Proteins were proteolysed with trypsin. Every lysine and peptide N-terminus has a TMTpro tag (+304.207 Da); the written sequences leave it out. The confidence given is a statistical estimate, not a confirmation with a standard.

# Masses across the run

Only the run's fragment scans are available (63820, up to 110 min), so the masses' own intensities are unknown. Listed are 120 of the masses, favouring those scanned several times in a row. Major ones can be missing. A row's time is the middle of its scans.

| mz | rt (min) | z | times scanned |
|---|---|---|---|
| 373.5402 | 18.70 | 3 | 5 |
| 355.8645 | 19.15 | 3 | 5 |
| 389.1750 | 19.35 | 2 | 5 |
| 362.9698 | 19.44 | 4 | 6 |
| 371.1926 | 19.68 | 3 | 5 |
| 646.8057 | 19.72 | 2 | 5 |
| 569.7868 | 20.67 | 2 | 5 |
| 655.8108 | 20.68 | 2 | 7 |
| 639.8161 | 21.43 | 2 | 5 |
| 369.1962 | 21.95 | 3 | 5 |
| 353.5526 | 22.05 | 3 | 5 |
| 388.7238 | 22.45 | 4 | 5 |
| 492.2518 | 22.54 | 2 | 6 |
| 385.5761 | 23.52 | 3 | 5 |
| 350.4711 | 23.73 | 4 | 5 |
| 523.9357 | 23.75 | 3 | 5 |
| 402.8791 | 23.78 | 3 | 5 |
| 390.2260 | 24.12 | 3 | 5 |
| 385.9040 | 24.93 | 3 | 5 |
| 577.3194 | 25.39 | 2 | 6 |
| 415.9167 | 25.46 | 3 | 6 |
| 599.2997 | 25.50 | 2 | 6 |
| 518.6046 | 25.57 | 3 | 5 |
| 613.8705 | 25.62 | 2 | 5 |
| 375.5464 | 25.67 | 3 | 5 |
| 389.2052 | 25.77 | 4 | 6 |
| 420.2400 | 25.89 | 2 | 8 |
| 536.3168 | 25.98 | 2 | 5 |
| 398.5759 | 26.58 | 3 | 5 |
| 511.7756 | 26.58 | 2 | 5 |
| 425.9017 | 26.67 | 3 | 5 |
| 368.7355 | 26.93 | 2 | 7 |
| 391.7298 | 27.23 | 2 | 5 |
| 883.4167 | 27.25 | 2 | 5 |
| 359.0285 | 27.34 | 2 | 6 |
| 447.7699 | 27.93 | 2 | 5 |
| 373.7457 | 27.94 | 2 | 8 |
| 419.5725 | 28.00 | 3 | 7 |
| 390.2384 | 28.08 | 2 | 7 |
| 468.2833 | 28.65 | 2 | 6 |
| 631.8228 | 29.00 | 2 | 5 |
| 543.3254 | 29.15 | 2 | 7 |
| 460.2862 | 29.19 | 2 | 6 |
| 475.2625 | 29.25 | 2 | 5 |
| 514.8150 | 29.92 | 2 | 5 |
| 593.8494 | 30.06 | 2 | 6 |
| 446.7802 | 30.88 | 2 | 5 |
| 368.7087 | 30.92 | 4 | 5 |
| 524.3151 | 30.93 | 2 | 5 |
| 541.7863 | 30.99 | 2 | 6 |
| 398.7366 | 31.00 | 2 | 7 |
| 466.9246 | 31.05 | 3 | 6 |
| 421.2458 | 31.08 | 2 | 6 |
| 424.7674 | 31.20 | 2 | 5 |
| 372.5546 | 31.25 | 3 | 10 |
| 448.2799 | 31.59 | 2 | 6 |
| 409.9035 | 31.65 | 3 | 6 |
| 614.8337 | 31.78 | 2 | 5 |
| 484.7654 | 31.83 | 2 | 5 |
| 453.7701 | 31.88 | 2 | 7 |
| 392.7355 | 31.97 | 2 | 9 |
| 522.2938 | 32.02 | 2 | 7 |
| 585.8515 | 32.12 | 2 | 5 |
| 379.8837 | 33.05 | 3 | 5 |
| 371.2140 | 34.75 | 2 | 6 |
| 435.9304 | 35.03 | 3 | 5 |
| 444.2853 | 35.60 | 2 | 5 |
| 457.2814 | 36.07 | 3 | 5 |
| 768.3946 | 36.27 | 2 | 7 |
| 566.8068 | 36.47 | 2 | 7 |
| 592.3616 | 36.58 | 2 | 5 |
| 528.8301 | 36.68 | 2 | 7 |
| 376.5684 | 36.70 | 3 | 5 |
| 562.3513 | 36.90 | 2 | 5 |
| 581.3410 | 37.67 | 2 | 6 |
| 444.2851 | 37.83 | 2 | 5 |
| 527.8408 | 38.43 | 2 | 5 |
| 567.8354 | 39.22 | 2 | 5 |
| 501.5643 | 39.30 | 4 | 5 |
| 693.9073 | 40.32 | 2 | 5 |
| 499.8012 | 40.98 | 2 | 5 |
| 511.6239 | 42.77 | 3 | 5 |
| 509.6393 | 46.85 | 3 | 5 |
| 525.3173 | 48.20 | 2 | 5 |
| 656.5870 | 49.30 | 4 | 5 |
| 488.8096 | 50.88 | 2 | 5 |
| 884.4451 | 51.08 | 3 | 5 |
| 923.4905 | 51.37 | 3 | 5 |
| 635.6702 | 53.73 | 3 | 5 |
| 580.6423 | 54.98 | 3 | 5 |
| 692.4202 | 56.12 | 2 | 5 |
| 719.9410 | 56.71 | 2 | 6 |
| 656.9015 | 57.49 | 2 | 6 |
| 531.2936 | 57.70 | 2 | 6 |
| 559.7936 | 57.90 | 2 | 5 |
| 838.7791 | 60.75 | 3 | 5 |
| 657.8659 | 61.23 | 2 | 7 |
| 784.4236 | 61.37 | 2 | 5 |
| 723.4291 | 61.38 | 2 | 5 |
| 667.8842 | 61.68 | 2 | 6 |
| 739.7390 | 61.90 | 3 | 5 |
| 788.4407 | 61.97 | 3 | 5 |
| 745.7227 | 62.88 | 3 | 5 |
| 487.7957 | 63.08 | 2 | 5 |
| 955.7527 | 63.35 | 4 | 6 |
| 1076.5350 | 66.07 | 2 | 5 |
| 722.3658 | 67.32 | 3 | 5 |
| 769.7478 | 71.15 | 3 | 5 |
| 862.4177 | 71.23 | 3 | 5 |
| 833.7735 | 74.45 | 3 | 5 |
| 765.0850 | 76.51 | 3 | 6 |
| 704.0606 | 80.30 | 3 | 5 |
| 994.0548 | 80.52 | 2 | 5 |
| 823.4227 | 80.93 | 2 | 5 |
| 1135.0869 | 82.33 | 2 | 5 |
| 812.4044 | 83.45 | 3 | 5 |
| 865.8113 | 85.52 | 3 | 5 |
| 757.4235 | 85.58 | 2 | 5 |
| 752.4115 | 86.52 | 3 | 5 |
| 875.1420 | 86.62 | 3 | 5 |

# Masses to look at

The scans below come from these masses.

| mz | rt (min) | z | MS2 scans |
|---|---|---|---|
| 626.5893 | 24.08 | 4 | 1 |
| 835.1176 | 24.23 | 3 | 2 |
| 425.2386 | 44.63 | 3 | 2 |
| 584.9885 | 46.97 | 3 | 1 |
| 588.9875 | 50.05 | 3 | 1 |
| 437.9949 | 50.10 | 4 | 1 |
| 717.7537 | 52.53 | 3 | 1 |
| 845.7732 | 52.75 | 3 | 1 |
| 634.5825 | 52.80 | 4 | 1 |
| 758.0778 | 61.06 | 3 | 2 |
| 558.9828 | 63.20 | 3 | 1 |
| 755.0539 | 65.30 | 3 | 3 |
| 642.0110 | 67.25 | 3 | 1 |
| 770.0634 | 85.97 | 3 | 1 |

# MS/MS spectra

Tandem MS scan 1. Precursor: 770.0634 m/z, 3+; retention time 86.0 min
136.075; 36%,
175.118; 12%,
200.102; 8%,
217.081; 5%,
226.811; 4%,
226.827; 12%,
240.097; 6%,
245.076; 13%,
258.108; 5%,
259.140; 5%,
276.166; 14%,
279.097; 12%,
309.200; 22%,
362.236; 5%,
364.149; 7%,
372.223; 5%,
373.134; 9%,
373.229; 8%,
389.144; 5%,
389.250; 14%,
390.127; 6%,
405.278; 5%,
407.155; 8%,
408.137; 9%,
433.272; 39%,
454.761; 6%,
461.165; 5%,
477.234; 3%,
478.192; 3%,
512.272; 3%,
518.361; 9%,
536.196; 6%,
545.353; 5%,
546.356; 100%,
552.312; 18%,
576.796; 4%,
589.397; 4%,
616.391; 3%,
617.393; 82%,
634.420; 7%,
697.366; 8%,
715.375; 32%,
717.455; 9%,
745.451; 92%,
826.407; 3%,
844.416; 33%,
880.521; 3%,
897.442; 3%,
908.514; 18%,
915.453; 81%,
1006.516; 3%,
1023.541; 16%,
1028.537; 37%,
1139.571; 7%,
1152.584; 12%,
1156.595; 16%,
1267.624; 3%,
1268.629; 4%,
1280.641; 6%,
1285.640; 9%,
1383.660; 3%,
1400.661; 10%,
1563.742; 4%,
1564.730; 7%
Peak assignments: 175.118 = y1; 276.166 = y2; 389.250 = y3; 552.312 = y4; 715.375 = y5; 844.416 = y6; 915.453 = y7; 1028.537 = y8; 1156.595 = y9; 1285.640 = y10; 1400.661 = y11; 1563.742 = y12; 362.236 = b1; 433.272 = b2; 546.356 = b3; 617.393 = b4; 745.451 = b5; 908.514 = b6; 1023.541 = b7; 1152.584 = b8; 1280.641 = b9; 259.140 = y2-NH3; 372.223 = y3-NH3; 697.366 = y5-H2O; 826.407 = y6-H2O; 897.442 = y7-H2O; 1139.571 = y9-NH3; 1267.624 = y10-H2O; 1006.516 = b7-NH3; 405.278 = a2; 518.361 = a3; 589.397 = a4; 717.455 = a5; 880.521 = a6; 200.102 = internal AQ; 217.081 = internal DE-CO; 240.097 = internal EQ-H2O; 245.076 = internal DE; 258.108 = internal EQ; 279.097 = internal YD; 364.149 = internal AEY; 373.134 = internal DEQ; 390.127 = internal YDE-H2O; 407.155 = internal QYD; 408.137 = internal YDE; 477.234 = internal LAEY; 478.192 = internal AQYD; 536.196 = internal QYDE; 136.075 = imm. Y; 1268.629 = y10-H2O isotope
Peptide candidates:
1. GALAQYDEQLAEYYLTR (0.99)

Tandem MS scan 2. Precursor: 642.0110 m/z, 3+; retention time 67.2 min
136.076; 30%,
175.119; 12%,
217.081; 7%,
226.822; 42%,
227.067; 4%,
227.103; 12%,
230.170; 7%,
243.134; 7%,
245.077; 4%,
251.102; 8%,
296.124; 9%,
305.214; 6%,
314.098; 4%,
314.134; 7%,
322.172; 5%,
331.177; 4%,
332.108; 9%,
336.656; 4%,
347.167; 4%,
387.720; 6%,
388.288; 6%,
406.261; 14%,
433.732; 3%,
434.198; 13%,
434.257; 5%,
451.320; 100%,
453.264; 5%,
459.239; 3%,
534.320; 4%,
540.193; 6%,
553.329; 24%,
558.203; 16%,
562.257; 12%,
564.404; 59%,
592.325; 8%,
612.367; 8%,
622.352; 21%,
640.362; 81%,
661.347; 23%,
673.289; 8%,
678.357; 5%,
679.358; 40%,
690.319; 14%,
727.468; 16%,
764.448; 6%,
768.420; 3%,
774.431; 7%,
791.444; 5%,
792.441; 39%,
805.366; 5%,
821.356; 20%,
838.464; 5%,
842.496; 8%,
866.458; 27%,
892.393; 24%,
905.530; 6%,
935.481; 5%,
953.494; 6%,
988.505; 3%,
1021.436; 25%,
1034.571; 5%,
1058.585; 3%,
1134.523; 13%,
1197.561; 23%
Peak assignments: 451.320 = y1; 564.404 = y2; 727.468 = y3; 842.496 = y4; 406.261 = b1; 553.329 = b2; 640.362 = b3; 866.458 = b5; 953.494 = b6; 1197.561 = b8; 622.352 = b3-H2O; 935.481 = b6-H2O; 612.367 = a3; 838.464 = a5; 217.081 = internal ES; 227.067 = internal ED-H2O; 227.103 = internal PE; 245.077 = internal ED; 296.124 = internal SPE-H2O; 314.098 = internal SED-H2O; 314.134 = internal SPE; 332.108 = internal SED; 558.203 = internal PESED; 136.076 = imm. Y; 305.214 = intact tag
Peptide candidates:
1. TFSPESEDYLK (0.99)
Probably co-isolated: EGTSIIEAMQQSGDR, 3+, precursor 642.66. Ions: 175.119 = y1; 347.167 = y3; 434.198 = y4; 562.257 = y5; 592.325 = b3; 679.358 = b4; 690.319 = y6; 792.441 = b5; 821.356 = y7; 892.393 = y8; 905.530 = b6; 1021.436 = y9; 1034.571 = b7; 1134.523 = y10

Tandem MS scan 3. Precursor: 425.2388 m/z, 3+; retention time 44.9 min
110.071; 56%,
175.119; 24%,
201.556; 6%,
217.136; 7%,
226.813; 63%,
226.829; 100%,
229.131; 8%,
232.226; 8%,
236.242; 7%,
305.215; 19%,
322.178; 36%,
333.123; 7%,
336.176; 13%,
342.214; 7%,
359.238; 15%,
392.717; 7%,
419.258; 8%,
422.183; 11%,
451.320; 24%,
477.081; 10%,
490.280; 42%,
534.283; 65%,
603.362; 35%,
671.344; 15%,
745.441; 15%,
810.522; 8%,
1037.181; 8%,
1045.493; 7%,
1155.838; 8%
Peak assignments: 175.119 = y1; 359.238 = y3; 490.280 = y4; 603.362 = y5; 419.258 = b1; 534.283 = b2; 671.344 = b3; 336.176 = b3++; 392.717 = b4++; 229.131 = y2-NH3; 342.214 = y3-NH3; 110.071 = imm. H; 305.215 = intact tag
Peptide candidates:
1. NDHLMLAR (0.99)

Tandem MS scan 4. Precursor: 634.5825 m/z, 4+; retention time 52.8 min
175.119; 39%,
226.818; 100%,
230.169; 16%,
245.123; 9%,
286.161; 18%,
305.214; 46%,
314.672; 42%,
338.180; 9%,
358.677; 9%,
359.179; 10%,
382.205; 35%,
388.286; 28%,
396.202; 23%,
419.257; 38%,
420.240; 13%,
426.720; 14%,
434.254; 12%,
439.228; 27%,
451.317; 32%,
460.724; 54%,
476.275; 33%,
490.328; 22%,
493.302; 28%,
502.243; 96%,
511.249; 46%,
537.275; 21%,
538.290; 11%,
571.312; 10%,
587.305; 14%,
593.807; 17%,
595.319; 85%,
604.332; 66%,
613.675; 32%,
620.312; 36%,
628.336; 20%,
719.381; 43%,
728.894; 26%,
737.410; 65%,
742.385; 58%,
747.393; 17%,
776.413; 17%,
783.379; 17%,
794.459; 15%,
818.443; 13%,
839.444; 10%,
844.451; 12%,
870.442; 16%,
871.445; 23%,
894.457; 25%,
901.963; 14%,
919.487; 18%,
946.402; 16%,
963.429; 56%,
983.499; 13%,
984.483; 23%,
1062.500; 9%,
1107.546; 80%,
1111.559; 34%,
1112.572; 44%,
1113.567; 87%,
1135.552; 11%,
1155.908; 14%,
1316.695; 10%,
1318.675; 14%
Peak assignments: 175.119 = y1; 338.180 = y2; 439.228 = y3; 538.290 = y4; 595.319 = y5; 742.385 = y6; 870.442 = y7; 984.483 = y8; 737.410 = y10++; 844.451 = y12++; 901.963 = y13++; 419.257 = b1; 476.275 = b2; 604.332 = b3; 963.429 = b6; 1062.500 = b7; 776.413 = b9++; 426.720 = y7-H2O++; 728.894 = y10-NH3++; 587.305 = b3-NH3; 946.402 = b6-NH3; 305.214 = intact tag
Peptide candidates:
1. NGQEDDVGKNQFGVTYR (0.99)
Probably co-isolated: EHGYETVVM[Oxidation]GASFR, 3+, precursor 634.98. Ions: 537.275 = y5; 571.312 = b2; 628.336 = b3; 783.379 = y7; 983.499 = y9

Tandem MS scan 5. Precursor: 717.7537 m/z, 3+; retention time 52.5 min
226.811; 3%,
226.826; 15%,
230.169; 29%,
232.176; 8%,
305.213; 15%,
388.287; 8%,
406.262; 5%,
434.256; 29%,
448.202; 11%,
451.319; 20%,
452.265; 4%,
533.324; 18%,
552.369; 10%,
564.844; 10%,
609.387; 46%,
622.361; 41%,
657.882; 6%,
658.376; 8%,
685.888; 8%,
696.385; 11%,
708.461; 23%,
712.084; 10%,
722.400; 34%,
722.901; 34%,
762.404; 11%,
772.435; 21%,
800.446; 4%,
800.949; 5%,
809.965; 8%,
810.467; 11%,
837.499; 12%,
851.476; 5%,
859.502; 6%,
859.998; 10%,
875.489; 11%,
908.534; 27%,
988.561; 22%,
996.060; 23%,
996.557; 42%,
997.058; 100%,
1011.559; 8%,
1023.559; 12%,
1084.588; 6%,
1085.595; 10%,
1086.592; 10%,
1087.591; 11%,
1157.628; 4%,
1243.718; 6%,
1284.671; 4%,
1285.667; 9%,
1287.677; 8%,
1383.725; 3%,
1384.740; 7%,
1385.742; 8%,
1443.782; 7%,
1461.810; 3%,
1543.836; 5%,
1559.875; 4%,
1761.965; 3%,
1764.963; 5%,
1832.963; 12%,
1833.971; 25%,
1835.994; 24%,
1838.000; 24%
Peak assignments: 451.319 = y1; 552.369 = y2; 609.387 = y3; 708.461 = y4; 837.499 = y5; 908.534 = y6; 1023.559 = y7; 809.965 = y9++; 859.502 = y10++; 434.256 = b1; 533.324 = b2; 696.385 = b3; 564.844 = b4++; 1243.718 = b5; 622.361 = b5++; 657.882 = b6++; 1443.782 = b7; 722.400 = b7++; 800.446 = b9++; 406.262 = a1; 810.467 = internal VYKD; 305.213 = intact tag; 722.901 = b7++ isotope; 800.949 = b9++ isotope; 859.998 = y10++ isotope
Peptide candidates:
1. EVYKDAEVGTK (0.99)

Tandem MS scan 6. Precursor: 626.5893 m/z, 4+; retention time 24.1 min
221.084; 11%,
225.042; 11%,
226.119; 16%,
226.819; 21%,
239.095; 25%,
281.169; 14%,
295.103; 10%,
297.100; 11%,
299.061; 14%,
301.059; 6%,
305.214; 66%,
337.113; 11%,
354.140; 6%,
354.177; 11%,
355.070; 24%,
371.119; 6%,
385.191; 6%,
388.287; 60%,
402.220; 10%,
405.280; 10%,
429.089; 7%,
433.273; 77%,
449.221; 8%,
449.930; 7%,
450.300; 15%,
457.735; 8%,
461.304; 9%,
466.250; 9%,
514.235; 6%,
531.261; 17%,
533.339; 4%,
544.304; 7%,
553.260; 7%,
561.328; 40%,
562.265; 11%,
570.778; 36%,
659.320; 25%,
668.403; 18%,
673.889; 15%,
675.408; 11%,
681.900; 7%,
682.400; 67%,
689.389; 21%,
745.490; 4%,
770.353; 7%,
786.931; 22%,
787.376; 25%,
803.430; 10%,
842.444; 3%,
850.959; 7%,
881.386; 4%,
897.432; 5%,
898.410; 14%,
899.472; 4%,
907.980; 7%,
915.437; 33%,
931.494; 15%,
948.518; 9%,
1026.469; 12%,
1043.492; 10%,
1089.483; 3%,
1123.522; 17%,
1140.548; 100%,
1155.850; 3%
Peak assignments: 531.261 = y4; 659.320 = y5; 787.376 = y6; 915.437 = y7; 1043.492 = y8; 1140.548 = y9; 570.778 = y9++; 786.931 = y10++; 850.959 = y11++; 907.980 = y12++; 433.273 = b1; 561.328 = b2; 689.389 = b3; 803.430 = b4; 931.494 = b5; 682.400 = b6++; 514.235 = y4-NH3; 770.353 = y6-NH3; 898.410 = y7-NH3; 1026.469 = y8-NH3; 1123.522 = y9-NH3; 562.265 = y9-NH3++; 842.444 = y11-NH3++; 899.472 = y12-NH3++; 544.304 = b2-NH3; 673.889 = b6-NH3++; 405.280 = a1; 533.339 = a2; 226.119 = internal PQ; 354.177 = internal PQQ; 675.408 = internal NQK; 305.214 = intact tag
Peptide candidates:
1. QQQNQKPQQQQNQNR (0.99)

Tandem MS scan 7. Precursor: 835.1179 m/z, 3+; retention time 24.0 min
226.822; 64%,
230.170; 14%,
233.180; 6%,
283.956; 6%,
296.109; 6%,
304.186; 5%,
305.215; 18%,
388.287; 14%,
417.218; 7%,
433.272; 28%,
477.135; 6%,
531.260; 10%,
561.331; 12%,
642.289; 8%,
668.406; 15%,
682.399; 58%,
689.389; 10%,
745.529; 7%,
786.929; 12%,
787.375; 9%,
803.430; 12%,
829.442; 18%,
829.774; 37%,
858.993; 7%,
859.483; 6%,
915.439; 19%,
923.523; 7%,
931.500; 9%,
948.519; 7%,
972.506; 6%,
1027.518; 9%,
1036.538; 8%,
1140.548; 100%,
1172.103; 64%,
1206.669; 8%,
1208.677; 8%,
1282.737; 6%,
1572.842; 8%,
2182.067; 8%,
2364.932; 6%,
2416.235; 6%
Same neutral mass as scan 6, at another charge and at about the same time. Shared peaks include that scan's b4, b5, b6++, y4, y6, y7, y9 and y10++.
Peak assignments: 417.218 = y3; 531.260 = y4; 787.375 = y6; 915.439 = y7; 1140.548 = y9; 1572.842 = y10; 786.929 = y10++; 433.272 = b1; 561.331 = b2; 689.389 = b3; 803.430 = b4; 931.500 = b5; 682.399 = b6++; 858.993 = b9++; 642.289 = y5-NH3; 1027.518 = y14-NH3++; 829.442 = precursor-NH3+++; 305.215 = intact tag; 829.774 = precursor-NH3+++ isotope
Peptide candidates:
1. QQQNQKPQQQQNQNR (0.99)

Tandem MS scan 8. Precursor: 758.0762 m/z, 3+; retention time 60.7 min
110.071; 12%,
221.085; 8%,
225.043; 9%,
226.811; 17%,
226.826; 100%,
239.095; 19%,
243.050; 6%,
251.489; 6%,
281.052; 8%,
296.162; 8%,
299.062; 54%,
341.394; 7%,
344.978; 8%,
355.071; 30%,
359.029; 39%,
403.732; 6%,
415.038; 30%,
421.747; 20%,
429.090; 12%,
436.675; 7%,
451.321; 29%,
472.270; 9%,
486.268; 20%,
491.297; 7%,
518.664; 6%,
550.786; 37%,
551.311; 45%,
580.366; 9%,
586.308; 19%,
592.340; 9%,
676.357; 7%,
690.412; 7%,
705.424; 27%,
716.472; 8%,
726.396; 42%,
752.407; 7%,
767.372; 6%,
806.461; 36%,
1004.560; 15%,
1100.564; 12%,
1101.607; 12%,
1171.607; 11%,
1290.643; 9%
Peak assignments: 451.321 = y1; 580.366 = y2; 806.461 = y4; 403.732 = y4++; 1004.560 = y6; 1101.607 = y7; 551.311 = y7++; 491.297 = b1; 592.340 = b2; 705.424 = b3; 421.747 = b4++; 486.268 = b5++; 1100.564 = b6; 550.786 = b6++; 1171.607 = b7; 586.308 = b7++; 752.407 = precursor-NH3+++; 296.162 = internal PPT; 110.071 = imm. H
Peptide candidates:
1. WTLHEEAPPTPEEK (0.99)

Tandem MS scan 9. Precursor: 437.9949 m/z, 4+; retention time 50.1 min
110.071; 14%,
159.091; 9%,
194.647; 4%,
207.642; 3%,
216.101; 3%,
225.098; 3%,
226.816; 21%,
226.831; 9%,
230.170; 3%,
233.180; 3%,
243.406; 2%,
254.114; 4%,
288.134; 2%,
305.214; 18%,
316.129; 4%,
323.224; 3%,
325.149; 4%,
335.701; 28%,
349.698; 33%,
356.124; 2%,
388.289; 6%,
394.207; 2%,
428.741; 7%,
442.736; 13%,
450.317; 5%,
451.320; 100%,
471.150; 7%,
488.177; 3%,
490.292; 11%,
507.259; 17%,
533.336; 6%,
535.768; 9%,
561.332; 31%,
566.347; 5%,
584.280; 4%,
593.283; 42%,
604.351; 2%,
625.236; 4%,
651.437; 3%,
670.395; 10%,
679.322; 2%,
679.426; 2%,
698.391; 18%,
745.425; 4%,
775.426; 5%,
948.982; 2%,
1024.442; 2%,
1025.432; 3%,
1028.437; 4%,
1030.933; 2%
Peak assignments: 451.320 = y1; 679.426 = y3; 490.292 = b2; 561.332 = b3; 698.391 = b4; 349.698 = b4++; 442.736 = b5++; 507.259 = b6++; 535.768 = b7++; 593.283 = b8++; 584.280 = b8-H2O++; 533.336 = a3; 670.395 = a4; 288.134 = internal WE-CO; 316.129 = internal WE; 488.177 = internal WEGD; 110.071 = imm. H; 159.091 = imm. W; 305.214 = intact tag
Peptide candidates:
1. GQAHWEGDIK (0.99)

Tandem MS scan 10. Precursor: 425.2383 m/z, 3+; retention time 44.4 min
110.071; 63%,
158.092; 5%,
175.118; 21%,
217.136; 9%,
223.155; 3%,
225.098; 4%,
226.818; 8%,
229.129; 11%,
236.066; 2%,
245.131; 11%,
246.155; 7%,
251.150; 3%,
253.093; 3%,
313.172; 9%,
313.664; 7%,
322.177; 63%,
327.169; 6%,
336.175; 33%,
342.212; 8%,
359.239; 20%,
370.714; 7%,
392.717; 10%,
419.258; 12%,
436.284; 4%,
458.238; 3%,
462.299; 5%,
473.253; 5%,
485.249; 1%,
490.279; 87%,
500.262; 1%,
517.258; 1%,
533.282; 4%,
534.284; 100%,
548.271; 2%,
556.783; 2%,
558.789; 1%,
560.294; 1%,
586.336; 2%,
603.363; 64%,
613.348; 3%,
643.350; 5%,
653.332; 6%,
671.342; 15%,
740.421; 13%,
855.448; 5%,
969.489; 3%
The same precursor as scan 3 and at about the same time. The peaks in common include scan 3's b2, b3, b3++, b4++, y1, y3, y4 and y5.
Peak assignments: 175.118 = y1; 246.155 = y2; 359.239 = y3; 490.279 = y4; 603.363 = y5; 740.421 = y6; 370.714 = y6++; 855.448 = y7; 419.258 = b1; 534.284 = b2; 671.342 = b3; 336.175 = b3++; 392.717 = b4++; 458.238 = b5++; 158.092 = y1-NH3; 229.129 = y2-NH3; 342.212 = y3-NH3; 473.253 = y4-NH3; 586.336 = y5-NH3; 517.258 = b2-NH3; 653.332 = b3-H2O; 327.169 = b3-H2O++; 643.350 = a3; 217.136 = internal LM-CO; 223.155 = internal HL-CO; 225.098 = internal DH-CO; 245.131 = internal LM; 251.150 = internal HL; 253.093 = internal DH; 110.071 = imm. H
Peptide candidates:
1. NDHLMLAR (0.99)

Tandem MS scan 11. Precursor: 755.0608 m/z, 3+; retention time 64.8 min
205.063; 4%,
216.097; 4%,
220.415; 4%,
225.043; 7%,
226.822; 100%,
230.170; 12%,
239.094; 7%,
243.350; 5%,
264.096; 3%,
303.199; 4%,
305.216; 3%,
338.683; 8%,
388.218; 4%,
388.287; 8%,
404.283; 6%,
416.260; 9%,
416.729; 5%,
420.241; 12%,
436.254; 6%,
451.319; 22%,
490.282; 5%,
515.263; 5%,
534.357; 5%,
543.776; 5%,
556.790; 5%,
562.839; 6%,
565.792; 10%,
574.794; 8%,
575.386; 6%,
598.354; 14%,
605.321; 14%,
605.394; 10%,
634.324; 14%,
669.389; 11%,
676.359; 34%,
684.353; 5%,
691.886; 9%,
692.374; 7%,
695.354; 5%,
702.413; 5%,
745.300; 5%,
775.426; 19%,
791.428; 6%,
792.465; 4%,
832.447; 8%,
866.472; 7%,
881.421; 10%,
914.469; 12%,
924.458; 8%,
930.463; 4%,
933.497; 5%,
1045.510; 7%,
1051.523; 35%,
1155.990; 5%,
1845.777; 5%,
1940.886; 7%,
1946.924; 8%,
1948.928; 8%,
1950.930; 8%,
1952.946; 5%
Peak assignments: 416.260 = y4; 692.374 = y6; 562.839 = y7++; 691.886 = y9++; 914.469 = y14++; 436.254 = b1; 695.354 = b4; 881.421 = b6; 924.458 = b11++; 305.216 = intact tag
Peptide candidates:
1. MMGAADEEKFEVAAR (0.90)

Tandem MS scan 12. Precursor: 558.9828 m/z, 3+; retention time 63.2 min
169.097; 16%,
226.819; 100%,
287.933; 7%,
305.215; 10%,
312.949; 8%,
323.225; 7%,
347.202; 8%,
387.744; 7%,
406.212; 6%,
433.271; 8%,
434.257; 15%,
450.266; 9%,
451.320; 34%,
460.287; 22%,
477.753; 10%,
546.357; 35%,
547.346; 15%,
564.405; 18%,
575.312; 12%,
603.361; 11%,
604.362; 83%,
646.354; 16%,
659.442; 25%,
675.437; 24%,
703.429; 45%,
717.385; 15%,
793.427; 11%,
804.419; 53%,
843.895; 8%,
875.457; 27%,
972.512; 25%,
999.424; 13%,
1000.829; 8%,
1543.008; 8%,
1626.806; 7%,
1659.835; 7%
Peak assignments: 347.202 = y3; 460.287 = y4; 575.312 = y5; 646.354 = y6; 717.385 = y7; 804.419 = y8; 875.457 = y9; 972.512 = y10; 434.257 = b1; 547.346 = b2; 604.362 = b3; 703.429 = b4; 477.753 = y10-H2O++; 675.437 = a4; 169.097 = internal PA; 305.215 = intact tag
Peptide candidates:
1. ELGVPASAADITAR (0.99)

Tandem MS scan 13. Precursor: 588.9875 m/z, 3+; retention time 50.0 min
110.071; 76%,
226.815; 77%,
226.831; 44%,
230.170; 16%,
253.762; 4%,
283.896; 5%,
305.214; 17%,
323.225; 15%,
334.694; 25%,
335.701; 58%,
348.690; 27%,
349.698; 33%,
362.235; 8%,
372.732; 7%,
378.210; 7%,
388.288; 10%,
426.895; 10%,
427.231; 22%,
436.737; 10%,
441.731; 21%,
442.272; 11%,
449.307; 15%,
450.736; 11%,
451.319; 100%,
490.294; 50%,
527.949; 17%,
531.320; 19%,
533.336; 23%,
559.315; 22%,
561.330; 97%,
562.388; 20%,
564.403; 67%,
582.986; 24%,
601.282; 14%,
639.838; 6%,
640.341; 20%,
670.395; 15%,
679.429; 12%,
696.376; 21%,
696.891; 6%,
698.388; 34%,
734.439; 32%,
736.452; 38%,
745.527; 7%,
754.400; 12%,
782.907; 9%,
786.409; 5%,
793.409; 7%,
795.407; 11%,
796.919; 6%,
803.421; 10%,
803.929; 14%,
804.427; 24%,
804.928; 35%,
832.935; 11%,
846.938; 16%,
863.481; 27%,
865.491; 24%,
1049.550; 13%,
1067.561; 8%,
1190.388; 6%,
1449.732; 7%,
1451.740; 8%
Against scan 9, this peptide measures about 15.99 Da heavier. Recurring here: that scan's b2, b3, b4, b4++, y1 and y3. Moved by the same mass, divided by the ion's charge: that scan's b5++ to 450.736, b8++ to 601.282.
Peak assignments: 451.319 = y1; 564.403 = y2; 679.429 = y3; 736.452 = y4; 865.491 = y5; 1067.561 = y6; 362.235 = b1; 490.294 = b2; 561.330 = b3; 698.388 = b4; 349.698 = b4++; 450.736 = b5++; 601.282 = b8++; 1049.550 = y6-H2O; 441.731 = b5-H2O++; 533.336 = a3; 670.395 = a4; 582.986 = precursor-H2O+++; 110.071 = imm. H; 305.214 = intact tag
Peptide candidates:
1. GQAHW[Oxidation]EGDIK (0.90)

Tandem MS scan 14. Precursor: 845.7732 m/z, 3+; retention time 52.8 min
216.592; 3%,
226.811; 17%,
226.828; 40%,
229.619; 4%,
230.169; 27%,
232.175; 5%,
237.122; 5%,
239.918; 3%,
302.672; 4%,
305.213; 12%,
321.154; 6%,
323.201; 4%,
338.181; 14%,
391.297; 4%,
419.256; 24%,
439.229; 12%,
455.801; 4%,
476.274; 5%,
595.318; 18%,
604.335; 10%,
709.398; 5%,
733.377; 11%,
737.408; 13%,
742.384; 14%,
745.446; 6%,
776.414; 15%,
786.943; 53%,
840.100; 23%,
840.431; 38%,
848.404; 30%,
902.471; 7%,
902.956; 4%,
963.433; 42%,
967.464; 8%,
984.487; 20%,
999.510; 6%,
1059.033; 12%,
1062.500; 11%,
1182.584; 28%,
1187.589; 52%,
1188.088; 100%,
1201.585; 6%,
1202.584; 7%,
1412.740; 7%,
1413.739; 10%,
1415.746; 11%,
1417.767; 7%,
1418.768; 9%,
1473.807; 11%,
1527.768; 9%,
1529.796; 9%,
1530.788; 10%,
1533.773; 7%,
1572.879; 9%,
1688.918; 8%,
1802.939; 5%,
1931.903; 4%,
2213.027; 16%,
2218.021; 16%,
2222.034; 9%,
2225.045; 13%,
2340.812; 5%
The same neutral mass as scan 4, in a different charge state and at about the same time. The peaks in common include scan 4's b7, b9++, y2, y3, y5, y6, y8 and y10++.
Peak assignments: 338.181 = y2; 439.229 = y3; 595.318 = y5; 742.384 = y6; 984.487 = y8; 1473.807 = y10; 737.408 = y10++; 1572.879 = y11; 786.943 = y11++; 1802.939 = y13; 1059.033 = y16++; 419.256 = b1; 476.274 = b2; 604.335 = b3; 733.377 = b4; 848.404 = b5; 963.433 = b6; 1062.500 = b7; 776.414 = b9++; 999.510 = b13++; 321.154 = y2-NH3; 967.464 = y8-NH3; 840.100 = precursor-NH3+++; 305.213 = intact tag; 840.431 = precursor-NH3+++ isotope
Peptide candidates:
1. NGQEDDVGKNQFGVTYR (0.99)

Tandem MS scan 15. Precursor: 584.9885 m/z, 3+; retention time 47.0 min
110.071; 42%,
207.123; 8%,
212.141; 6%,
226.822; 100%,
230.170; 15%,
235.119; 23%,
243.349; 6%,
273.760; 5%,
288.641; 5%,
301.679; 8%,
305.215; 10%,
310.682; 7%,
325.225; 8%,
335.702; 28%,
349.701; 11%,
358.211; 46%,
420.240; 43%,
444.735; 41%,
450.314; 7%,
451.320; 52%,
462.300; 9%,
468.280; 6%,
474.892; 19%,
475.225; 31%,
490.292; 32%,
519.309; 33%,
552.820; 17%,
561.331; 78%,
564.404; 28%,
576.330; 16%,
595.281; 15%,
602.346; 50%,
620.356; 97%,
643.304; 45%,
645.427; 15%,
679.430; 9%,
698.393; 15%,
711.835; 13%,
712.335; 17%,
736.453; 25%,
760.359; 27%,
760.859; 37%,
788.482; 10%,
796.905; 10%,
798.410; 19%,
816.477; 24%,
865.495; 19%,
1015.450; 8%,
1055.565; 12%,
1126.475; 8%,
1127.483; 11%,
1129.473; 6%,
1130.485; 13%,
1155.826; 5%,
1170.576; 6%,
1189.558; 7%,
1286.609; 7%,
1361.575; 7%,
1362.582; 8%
Compared with scan 9, the neutral mass is about 3.99 Da heavier. Recurring here: scan 9's b2, b3, b4, b4++, y1 and y3. Shifted by that mass, divided by the ion's charge: scan 9's b5++ to 444.735, b8++ to 595.281.
Peak assignments: 451.320 = y1; 564.404 = y2; 679.430 = y3; 736.453 = y4; 865.495 = y5; 1055.565 = y6; 490.292 = b2; 561.331 = b3; 698.393 = b4; 349.701 = b4++; 444.735 = b5++; 1189.558 = b8; 595.281 = b8++; 643.304 = b9-NH3++; 462.300 = a2; 110.071 = imm. H; 305.215 = intact tag
Peptide candidates:
1. GQAHW[Trp->Kynurenin]EGDIK (0.90)

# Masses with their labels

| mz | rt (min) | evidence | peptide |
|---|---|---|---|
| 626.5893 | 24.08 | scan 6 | QQQNQKPQQQQNQNR |
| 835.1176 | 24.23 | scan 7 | QQQNQKPQQQQNQNR |
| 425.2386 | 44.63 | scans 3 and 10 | NDHLMLAR |
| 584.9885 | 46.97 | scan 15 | GQAHW[Trp->Kynurenin]EGDIK |
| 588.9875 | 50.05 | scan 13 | GQAHW[Oxidation]EGDIK |
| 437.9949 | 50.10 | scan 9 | GQAHWEGDIK |
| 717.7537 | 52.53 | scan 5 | EVYKDAEVGTK |
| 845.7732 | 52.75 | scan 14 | NGQEDDVGKNQFGVTYR |
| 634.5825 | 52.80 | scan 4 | NGQEDDVGKNQFGVTYR |
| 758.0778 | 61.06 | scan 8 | WTLHEEAPPTPEEK |
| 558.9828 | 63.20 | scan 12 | ELGVPASAADITAR |
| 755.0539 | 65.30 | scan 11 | MMGAADEEKFEVAAR |
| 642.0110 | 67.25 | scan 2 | TFSPESEDYLK |
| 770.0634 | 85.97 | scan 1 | GALAQYDEQLAEYYLTR |